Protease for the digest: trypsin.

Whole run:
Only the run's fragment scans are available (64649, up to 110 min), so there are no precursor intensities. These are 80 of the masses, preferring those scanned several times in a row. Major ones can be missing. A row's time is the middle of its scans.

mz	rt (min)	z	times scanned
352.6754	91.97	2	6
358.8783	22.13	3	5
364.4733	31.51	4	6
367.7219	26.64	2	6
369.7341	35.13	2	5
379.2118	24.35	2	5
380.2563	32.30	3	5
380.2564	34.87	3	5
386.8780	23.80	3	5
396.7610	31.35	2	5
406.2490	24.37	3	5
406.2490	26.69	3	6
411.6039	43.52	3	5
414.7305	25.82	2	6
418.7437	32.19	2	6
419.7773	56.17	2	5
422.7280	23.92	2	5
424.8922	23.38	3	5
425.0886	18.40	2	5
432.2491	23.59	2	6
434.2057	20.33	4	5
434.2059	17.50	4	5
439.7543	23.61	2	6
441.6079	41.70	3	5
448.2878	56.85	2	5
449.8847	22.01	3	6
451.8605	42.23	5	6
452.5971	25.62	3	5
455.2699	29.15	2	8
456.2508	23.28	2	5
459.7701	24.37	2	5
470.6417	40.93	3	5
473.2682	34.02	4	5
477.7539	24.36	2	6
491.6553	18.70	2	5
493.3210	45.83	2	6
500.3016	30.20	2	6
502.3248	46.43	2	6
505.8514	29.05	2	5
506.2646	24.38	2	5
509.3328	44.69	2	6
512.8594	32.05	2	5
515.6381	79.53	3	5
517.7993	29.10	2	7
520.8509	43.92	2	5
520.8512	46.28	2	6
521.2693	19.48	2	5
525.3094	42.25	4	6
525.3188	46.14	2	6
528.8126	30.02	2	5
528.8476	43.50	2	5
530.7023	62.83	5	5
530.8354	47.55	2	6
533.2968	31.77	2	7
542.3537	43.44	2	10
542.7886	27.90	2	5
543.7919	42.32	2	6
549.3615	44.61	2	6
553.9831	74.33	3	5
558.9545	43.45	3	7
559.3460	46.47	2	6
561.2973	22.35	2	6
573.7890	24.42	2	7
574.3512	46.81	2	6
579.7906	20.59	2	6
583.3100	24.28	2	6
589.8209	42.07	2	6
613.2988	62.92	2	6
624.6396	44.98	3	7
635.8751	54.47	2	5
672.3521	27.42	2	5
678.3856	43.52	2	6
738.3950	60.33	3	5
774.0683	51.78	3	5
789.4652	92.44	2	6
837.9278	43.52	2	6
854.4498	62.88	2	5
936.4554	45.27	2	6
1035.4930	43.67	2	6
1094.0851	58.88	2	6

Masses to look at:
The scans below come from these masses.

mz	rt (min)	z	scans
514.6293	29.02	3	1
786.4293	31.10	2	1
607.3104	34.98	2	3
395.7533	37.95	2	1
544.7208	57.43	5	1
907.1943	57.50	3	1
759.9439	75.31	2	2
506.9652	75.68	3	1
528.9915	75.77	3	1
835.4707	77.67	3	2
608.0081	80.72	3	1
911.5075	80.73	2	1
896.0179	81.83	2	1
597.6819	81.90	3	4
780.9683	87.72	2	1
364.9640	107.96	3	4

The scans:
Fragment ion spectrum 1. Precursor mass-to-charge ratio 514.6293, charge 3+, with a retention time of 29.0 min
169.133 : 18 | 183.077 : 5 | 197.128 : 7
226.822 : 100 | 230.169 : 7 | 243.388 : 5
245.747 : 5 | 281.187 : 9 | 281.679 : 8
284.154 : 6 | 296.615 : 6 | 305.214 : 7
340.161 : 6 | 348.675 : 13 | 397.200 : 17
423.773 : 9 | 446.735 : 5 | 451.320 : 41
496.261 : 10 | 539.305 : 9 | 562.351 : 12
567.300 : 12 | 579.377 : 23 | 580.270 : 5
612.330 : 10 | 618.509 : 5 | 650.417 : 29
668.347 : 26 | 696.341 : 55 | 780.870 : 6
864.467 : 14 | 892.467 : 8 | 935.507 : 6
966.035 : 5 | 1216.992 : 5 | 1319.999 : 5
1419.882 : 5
Ions assigned: y1 (451.320), y2 (579.377), y3 (650.417), y5^2 (423.773), b5 (496.261), b6 (567.300), b6^2 (284.154), b7 (696.341), b7^2 (348.675), b8^2 (397.200), b9 (892.467), b9^2 (446.735), y2-17 (562.351), y2-17^2 (281.679), b7-17^2 (340.161), a6 (539.305), a7 (668.347), a9 (864.467), PV-28 internal (169.133), PV internal (197.128), PGQAEP internal (580.270), whole tag (305.214)
Sequence: GRPGQAEPVAQK[TMTpro]
Confidence: 99%

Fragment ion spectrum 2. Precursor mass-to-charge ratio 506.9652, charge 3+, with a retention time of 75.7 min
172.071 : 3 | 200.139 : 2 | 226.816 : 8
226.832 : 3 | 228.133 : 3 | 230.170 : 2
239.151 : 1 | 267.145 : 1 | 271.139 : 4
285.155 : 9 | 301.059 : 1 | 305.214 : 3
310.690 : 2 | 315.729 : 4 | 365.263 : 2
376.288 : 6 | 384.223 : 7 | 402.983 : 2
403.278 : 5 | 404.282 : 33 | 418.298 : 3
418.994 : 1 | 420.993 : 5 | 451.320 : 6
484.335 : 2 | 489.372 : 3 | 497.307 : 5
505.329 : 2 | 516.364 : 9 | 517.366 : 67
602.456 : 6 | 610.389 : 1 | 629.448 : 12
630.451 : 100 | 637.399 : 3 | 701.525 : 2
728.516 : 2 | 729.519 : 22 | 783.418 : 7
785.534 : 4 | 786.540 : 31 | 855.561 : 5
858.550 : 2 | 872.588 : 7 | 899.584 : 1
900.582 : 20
Ions assigned: y1 (451.320), y2 (637.399), b1 (418.298), b2 (505.329), b4 (783.418), y2-17^2 (310.690), whole tag (305.214)
Sequence: [TMTpro]-LSYDVWK[TMTpro]
Confidence: 90%

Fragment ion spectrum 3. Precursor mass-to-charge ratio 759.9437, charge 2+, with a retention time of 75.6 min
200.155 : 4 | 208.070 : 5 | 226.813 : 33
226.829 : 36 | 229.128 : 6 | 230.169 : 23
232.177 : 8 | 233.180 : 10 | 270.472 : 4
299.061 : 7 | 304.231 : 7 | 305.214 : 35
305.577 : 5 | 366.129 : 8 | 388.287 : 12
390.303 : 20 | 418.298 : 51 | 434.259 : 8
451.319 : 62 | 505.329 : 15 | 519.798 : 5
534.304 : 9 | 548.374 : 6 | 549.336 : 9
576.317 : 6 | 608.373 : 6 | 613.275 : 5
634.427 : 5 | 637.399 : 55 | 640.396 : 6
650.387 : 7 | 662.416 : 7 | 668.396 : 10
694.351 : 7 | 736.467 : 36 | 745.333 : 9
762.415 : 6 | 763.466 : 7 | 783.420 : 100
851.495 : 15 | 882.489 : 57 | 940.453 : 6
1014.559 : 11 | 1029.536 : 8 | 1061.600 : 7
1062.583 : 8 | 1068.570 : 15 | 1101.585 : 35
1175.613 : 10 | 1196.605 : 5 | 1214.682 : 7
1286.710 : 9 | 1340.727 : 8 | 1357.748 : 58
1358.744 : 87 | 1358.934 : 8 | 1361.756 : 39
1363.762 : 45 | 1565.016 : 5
The same neutral mass as scan 2, at another charge and at about the same time. Recurring here: scan 2's b1, b2, b4, y1 and y2.
Ions assigned: y1 (451.319), y2 (637.399), y3 (736.467), y4 (851.495), y5 (1014.559), y6 (1101.585), b1 (418.298), b2 (505.329), b3 (668.396), b4 (783.420), b5 (882.489), b6 (1068.570), b3-18 (650.387), a1 (390.303), a3 (640.396), SYD internal (366.129), whole tag (305.214)
Sequence: [TMTpro]-LSYDVWK[TMTpro]
Confidence: 99%

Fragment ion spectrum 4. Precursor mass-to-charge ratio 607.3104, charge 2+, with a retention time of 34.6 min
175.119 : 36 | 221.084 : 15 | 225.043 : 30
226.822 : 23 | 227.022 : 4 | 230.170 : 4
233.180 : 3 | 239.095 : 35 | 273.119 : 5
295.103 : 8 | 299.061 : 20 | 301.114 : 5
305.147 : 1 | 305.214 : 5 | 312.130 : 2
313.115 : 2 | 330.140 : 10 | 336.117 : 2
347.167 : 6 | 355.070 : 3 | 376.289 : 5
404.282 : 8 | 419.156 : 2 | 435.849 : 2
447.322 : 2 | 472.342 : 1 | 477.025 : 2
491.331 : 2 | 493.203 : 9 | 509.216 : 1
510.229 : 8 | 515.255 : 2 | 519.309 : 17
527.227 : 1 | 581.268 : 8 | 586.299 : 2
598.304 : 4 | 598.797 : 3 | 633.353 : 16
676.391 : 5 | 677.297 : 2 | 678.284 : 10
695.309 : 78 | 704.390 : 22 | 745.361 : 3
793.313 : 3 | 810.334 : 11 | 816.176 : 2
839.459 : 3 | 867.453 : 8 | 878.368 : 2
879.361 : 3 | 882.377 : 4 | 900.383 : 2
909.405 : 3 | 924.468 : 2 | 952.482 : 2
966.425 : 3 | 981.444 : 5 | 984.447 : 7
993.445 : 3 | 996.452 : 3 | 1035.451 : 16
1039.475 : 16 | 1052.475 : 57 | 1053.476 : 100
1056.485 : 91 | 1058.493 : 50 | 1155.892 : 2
Ions assigned: y1 (175.119), y3 (347.167), y4 (510.229), y5 (581.268), y6 (695.309), y7 (810.334), b1 (404.282), b2 (519.309), b3 (633.353), b4 (704.390), b5 (867.453), b6 (924.468), y2-17 (273.119), y3-17 (330.140), y4-17 (493.203), y6-18 (677.297), y6-17 (678.284), y7-17 (793.313), a1 (376.289), a4 (676.391), a5 (839.459), p-18^2 (598.304), p-17^2 (598.797), DNA internal (301.114), YGD internal (336.117), whole tag (305.214)
Sequence: [TMTpro]-VDNAYGDR
Confidence: 99%

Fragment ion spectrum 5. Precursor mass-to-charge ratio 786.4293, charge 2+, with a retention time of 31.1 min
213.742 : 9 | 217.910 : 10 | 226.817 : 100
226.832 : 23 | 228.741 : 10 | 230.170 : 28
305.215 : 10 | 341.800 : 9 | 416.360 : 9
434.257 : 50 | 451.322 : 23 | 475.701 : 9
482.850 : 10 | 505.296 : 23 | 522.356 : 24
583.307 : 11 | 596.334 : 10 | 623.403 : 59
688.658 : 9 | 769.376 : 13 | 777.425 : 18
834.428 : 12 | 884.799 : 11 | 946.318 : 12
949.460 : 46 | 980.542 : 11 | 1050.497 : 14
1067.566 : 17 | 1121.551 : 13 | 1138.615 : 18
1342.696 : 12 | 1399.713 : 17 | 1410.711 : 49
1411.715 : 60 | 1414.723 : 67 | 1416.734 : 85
Ions assigned: y1 (451.322), y2 (522.356), y3 (623.403), y6 (980.542), y7 (1067.566), y8 (1138.615), b1 (434.257), b2 (505.296), b5 (834.428), b6 (949.460), b7 (1050.497), b8 (1121.551), p-18^2 (777.425), whole tag (305.215)
Sequence: [TMTpro]-EASNQDTAK[TMTpro]
Confidence: 99%

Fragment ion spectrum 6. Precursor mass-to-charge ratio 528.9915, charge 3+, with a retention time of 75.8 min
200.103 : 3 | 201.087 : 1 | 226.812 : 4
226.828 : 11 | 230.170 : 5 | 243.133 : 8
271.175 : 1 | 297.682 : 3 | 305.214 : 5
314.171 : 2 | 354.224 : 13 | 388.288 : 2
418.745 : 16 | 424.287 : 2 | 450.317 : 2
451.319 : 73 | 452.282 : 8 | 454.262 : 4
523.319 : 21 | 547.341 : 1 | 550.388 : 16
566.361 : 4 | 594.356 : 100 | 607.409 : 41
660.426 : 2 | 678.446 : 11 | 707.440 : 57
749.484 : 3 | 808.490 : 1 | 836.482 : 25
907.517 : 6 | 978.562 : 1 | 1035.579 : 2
Ions assigned: y1 (451.319), y2 (550.388), y3 (607.409), y4 (678.446), y5 (749.484), b1 (452.282), b2 (523.319), b3 (594.356), b4 (707.440), b5 (836.482), b6 (907.517), b7 (978.562), b8 (1035.579), a1 (424.287), a3 (566.361), a5 (808.490), AAG internal (200.103), EA internal (201.087), LE internal (243.133), ALE internal (314.171), whole tag (305.214)
Sequence: [TMTpro]-FAALEAAGVK[TMTpro]
Confidence: 99%

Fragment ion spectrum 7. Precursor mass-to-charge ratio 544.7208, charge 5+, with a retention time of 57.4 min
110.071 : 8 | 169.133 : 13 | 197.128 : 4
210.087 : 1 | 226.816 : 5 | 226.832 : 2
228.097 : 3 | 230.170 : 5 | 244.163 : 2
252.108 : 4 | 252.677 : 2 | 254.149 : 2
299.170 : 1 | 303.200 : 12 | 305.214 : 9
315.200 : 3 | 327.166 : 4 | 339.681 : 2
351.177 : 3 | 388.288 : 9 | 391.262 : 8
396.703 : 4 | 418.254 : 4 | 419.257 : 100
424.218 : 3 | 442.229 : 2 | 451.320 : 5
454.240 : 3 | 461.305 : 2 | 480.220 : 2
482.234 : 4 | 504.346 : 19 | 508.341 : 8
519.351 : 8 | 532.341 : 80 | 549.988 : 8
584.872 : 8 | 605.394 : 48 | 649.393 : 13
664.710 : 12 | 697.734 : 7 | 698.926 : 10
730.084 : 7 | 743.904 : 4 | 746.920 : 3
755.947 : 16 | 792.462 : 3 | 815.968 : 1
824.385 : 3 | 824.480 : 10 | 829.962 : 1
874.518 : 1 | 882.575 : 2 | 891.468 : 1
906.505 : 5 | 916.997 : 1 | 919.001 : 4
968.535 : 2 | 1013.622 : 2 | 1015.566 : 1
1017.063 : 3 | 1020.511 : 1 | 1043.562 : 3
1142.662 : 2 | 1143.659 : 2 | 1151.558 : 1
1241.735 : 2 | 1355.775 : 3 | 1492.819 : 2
Ions assigned: y1 (451.320), y2 (508.341), y3 (605.394), y3^2 (303.200), y4^2 (519.351), y5^2 (584.872), y6^2 (649.393), y7^2 (698.926), y8^2 (755.947), y9^2 (824.480), y9^3 (549.988), y13^3 (664.710), y14^3 (697.734), y15^3 (730.084), b1 (419.257), b2 (532.341), y9-17^2 (815.968), y16-17^2 (1142.662), a1 (391.262), a2 (504.346), PV-28 internal (169.133), PV internal (197.128), HN internal (252.108), PVG internal (254.149), VHN internal (351.177), PVGST internal (442.229), HNVE internal (480.220), VEMK[TMTpro] internal (792.462), H immonium (110.071), whole tag (305.214)
Sequence: [TMTpro]-NIPVGSTVHNVEMK[TMTpro]PGK[TMTpro]
Confidence: 99%

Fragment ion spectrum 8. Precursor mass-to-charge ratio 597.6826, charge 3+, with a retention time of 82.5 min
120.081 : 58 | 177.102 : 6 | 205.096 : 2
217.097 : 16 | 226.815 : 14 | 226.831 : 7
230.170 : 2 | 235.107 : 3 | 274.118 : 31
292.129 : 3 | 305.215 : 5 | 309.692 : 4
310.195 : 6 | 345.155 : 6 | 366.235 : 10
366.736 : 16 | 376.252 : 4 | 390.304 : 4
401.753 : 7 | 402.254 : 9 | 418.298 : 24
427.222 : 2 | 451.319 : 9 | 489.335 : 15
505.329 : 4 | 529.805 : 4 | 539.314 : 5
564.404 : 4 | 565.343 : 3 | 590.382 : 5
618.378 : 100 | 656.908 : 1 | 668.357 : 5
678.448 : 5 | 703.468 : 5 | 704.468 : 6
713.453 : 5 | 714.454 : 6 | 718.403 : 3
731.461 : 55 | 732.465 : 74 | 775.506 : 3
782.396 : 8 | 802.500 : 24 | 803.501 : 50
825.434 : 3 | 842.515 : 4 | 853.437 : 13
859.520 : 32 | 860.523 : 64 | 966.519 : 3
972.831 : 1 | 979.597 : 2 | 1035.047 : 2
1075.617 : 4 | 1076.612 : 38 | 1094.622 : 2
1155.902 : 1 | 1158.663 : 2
Ions assigned: y1 (451.319), y2 (564.404), y3 (678.448), b1 (376.252), b2 (539.314), b3 (668.357), b4 (782.396), b5 (853.437), b6 (966.519), F immonium (120.081), whole tag (305.215)
Sequence: [TMTpro]-AYENALFNLK[TMTpro]
Confidence: 90%

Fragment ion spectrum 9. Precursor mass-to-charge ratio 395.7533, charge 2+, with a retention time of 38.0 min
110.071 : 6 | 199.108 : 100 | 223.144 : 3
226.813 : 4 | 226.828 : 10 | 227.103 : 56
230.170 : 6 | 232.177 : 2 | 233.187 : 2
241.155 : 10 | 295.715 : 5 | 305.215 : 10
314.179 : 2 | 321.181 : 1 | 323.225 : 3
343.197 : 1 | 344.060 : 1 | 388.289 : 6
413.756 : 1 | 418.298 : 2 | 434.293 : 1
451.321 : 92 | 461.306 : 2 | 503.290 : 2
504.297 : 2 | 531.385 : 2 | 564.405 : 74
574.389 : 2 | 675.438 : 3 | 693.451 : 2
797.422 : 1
Ions assigned: none made
Sequence: no reliable match

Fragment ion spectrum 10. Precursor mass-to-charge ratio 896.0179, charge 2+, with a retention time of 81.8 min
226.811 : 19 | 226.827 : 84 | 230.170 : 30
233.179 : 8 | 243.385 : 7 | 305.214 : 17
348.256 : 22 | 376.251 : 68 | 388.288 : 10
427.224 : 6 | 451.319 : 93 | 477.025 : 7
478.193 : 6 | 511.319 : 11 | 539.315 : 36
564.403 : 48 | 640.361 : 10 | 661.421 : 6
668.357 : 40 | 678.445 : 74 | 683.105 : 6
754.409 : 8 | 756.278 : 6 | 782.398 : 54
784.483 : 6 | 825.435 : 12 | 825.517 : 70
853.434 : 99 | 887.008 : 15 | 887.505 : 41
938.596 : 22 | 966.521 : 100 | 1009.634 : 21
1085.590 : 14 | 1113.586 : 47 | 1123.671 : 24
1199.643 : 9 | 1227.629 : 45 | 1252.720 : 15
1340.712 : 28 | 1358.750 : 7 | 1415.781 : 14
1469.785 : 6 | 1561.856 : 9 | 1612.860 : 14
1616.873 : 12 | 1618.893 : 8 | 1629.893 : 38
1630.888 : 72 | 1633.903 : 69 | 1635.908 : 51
The same neutral mass as scan 8, in a different charge state. The peaks in common include that scan's b2, b3, b4, b5, b6, y1, y2 and y3.
Ions assigned: y1 (451.319), y2 (564.403), y3 (678.445), y4 (825.517), y5 (938.596), y6 (1009.634), y7 (1123.671), y8 (1252.720), y9 (1415.781), b1 (376.251), b2 (539.315), b3 (668.357), b4 (782.398), b5 (853.434), b6 (966.521), b7 (1113.586), b8 (1227.629), b9 (1340.712), y3-17 (661.421), a1 (348.256), a2 (511.319), a3 (640.361), a4 (754.409), a5 (825.435), a7 (1085.590), a8 (1199.643), p-18^2 (887.008), p-17^2 (887.505), YENA internal (478.193), whole tag (305.214)
Sequence: [TMTpro]-AYENALFNLK[TMTpro]
Confidence: 99%

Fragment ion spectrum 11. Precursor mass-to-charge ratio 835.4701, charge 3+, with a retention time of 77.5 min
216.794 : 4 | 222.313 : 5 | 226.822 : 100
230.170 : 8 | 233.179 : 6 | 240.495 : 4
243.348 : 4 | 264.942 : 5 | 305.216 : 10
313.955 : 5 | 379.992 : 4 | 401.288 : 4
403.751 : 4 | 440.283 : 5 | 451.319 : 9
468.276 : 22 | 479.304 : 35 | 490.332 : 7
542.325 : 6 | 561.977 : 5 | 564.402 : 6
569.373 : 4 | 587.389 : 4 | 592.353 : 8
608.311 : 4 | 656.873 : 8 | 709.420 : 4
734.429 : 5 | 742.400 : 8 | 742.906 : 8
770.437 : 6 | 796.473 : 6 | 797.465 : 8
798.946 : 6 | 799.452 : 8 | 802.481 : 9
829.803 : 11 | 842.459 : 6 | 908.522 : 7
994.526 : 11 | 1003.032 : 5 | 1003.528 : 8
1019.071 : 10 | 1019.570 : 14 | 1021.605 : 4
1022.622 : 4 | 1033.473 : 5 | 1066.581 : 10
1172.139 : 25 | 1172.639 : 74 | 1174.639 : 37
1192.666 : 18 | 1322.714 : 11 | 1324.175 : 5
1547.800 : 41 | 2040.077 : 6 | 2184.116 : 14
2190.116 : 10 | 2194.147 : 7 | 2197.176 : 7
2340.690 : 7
Ions assigned: y3 (401.288), y5 (587.389), y8 (908.522), y9 (1021.605), y12 (1192.666), y15 (1547.800), y17^2 (1019.071), b1 (468.276), b3^2 (479.304), b5^2 (592.353), b6^2 (656.873), b9^2 (742.400), b10^2 (798.946), b11^2 (842.459), b14^2 (1003.032), y5-18 (569.373), b14-17^2 (994.526), a1 (440.283), p-17^3 (829.803), whole tag (305.216), b9^2 13C (742.906), b10^2 13C (799.452), b14^2 13C (1003.528), y17^2 13C (1019.570)
Sequence: [TMTpro]-YGK[TMTpro]PEEGGGLSFSSVLIR
Confidence: 99%

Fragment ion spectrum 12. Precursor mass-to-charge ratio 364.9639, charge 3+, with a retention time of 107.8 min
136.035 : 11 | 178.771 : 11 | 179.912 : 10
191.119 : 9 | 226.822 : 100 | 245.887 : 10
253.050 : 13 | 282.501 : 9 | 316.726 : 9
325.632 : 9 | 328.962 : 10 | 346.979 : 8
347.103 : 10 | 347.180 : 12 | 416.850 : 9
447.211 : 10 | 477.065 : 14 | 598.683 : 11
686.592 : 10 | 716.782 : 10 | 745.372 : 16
Ions assigned: none made
Sequence: unassigned

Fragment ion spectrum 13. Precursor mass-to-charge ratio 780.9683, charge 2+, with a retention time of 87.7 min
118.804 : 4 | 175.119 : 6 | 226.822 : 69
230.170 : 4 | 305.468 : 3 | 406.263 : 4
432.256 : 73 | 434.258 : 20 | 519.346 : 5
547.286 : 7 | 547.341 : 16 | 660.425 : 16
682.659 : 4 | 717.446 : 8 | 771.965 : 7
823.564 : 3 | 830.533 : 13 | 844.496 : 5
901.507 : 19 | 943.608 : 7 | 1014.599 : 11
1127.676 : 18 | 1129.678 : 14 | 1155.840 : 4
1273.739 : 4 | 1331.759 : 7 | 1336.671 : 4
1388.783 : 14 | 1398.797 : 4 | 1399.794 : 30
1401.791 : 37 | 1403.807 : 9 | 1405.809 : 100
Ions assigned: y1 (175.119), y4 (432.256), y5 (547.286), y8 (844.496), y9 (901.507), y10 (1014.599), y11 (1127.676), b1 (434.258), b2 (547.341), b3 (660.425), b4 (717.446), b5 (830.533), b6 (943.608), b8 (1129.678), b10 (1273.739), a1 (406.263), a2 (519.346), p-18^2 (771.965)
Sequence: [TMTpro]-ELIGLLADSGIR
Confidence: 99%

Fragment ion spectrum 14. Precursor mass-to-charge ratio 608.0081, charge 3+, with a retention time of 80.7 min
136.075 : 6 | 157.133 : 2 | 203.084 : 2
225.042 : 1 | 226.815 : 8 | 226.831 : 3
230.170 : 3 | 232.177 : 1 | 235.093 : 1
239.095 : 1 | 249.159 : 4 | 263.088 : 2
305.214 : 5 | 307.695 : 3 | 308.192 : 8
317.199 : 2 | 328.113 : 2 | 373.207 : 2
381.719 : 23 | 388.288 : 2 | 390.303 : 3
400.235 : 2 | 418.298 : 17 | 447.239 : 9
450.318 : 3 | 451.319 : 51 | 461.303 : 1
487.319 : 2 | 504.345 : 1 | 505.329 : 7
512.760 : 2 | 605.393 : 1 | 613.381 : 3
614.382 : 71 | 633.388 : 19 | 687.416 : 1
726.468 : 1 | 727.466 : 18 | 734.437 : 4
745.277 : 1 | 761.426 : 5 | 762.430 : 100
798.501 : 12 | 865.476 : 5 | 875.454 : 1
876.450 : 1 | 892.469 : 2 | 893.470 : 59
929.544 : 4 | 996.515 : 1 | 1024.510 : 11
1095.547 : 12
Ions assigned: y1 (451.319), y2 (614.382), y2^2 (307.695), y3 (727.466), y4 (798.501), y5 (929.544), b1 (418.298), b2 (505.329), b3 (633.388), b4 (762.430), b5 (893.470), b6 (1024.510), b7 (1095.547), b2-18 (487.319), b5-18 (875.454), b5-17 (876.450), a1 (390.303), a3 (605.393), a4 (734.437), a5 (865.476), a6 (996.515), MA internal (203.084), MM-28 internal (235.093), MM internal (263.088), Y immonium (136.075), whole tag (305.214)
Sequence: [TMTpro]-ISQEMMALYK[TMTpro]
Confidence: 99%

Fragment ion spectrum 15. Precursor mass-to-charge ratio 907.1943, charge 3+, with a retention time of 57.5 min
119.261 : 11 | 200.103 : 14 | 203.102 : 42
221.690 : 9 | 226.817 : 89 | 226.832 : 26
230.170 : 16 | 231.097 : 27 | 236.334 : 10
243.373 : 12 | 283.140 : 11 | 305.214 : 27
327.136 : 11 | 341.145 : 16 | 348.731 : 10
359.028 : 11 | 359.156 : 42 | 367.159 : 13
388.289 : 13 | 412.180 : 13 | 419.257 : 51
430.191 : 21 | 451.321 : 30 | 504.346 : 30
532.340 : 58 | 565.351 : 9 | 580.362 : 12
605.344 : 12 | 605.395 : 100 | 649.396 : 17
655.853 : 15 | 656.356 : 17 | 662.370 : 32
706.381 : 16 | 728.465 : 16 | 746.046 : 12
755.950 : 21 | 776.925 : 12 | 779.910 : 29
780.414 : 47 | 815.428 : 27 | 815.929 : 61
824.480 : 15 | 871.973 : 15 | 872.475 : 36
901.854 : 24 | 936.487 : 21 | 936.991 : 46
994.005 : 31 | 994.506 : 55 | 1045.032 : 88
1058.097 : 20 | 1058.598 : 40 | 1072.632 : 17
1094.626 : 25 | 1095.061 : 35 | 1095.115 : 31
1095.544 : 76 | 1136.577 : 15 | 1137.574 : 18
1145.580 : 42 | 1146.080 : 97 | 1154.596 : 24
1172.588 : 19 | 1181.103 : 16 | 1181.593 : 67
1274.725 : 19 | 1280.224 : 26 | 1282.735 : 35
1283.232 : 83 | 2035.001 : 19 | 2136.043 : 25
The same neutral mass as scan 7, in a different charge state and at about the same time. The peaks in common include scan 7's b1, b2, y1, y3, y6^2, y8^2 and y9^2.
Ions assigned: y1 (451.321), y3 (605.395), y6^2 (649.396), y8^2 (755.950), y9^2 (824.480), y15^2 (1094.626), b1 (419.257), b2 (532.340), b4 (728.465), b8 (1072.632), b9^2 (605.344), b10^2 (662.370), b14^2 (1058.097), a2 (504.346), whole tag (305.214), b14^2 13C (1058.598)
Sequence: [TMTpro]-NIPVGSTVHNVEMK[TMTpro]PGK[TMTpro]
Confidence: 99%

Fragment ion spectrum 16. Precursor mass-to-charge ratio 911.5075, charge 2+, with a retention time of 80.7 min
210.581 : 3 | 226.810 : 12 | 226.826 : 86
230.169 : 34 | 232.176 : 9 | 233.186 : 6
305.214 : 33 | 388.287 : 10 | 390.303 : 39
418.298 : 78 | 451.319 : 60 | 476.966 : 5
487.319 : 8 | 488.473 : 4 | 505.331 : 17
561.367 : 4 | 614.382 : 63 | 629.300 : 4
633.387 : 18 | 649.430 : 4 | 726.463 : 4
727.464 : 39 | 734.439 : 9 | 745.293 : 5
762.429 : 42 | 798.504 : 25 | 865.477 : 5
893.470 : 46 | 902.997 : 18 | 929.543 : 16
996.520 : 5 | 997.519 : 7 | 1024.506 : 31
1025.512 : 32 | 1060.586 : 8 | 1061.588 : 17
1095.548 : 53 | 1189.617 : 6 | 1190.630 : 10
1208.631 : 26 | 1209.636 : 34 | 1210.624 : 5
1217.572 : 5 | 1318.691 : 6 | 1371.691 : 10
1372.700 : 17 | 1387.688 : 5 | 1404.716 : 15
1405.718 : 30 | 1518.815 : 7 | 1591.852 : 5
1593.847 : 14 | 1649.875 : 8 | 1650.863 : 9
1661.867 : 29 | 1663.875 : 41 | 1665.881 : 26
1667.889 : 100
The same neutral mass as scan 14, at another charge and at about the same time. Recurring here: scan 14's b5, b6, b7, y1, y2, y3, y4 and y5.
Ions assigned: y1 (451.319), y2 (614.382), y3 (727.464), y4 (798.504), y5 (929.543), y6 (1060.586), y7 (1189.617), y9 (1404.716), b1 (418.298), b2 (505.331), b3 (633.387), b4 (762.429), b5 (893.470), b6 (1024.506), b7 (1095.548), b8 (1208.631), b9 (1371.691), y9-17 (1387.688), b2-18 (487.319), b8-18 (1190.630), a1 (390.303), a4 (734.439), a5 (865.477), a6 (996.520), p-17^2 (902.997), whole tag (305.214), b6 13C (1025.512), b8 13C (1209.636)
Sequence: [TMTpro]-ISQEMMALYK[TMTpro]
Confidence: 99%

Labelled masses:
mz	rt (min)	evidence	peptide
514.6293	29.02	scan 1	GRPGQAEPVAQK[TMTpro]
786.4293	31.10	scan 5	[TMTpro]-EASNQDTAK[TMTpro]
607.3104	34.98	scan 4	[TMTpro]-VDNAYGDR
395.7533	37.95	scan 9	unknown
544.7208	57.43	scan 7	[TMTpro]-NIPVGSTVHNVEMK[TMTpro]PGK[TMTpro]
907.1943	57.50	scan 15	[TMTpro]-NIPVGSTVHNVEMK[TMTpro]PGK[TMTpro]
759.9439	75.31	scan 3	[TMTpro]-LSYDVWK[TMTpro]
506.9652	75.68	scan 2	[TMTpro]-LSYDVWK[TMTpro]
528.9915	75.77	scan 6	[TMTpro]-FAALEAAGVK[TMTpro]
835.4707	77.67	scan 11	[TMTpro]-YGK[TMTpro]PEEGGGLSFSSVLIR
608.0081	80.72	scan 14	[TMTpro]-ISQEMMALYK[TMTpro]
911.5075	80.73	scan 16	[TMTpro]-ISQEMMALYK[TMTpro]
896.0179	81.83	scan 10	[TMTpro]-AYENALFNLK[TMTpro]
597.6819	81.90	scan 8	[TMTpro]-AYENALFNLK[TMTpro]
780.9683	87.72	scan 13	[TMTpro]-ELIGLLADSGIR
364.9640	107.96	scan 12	unknown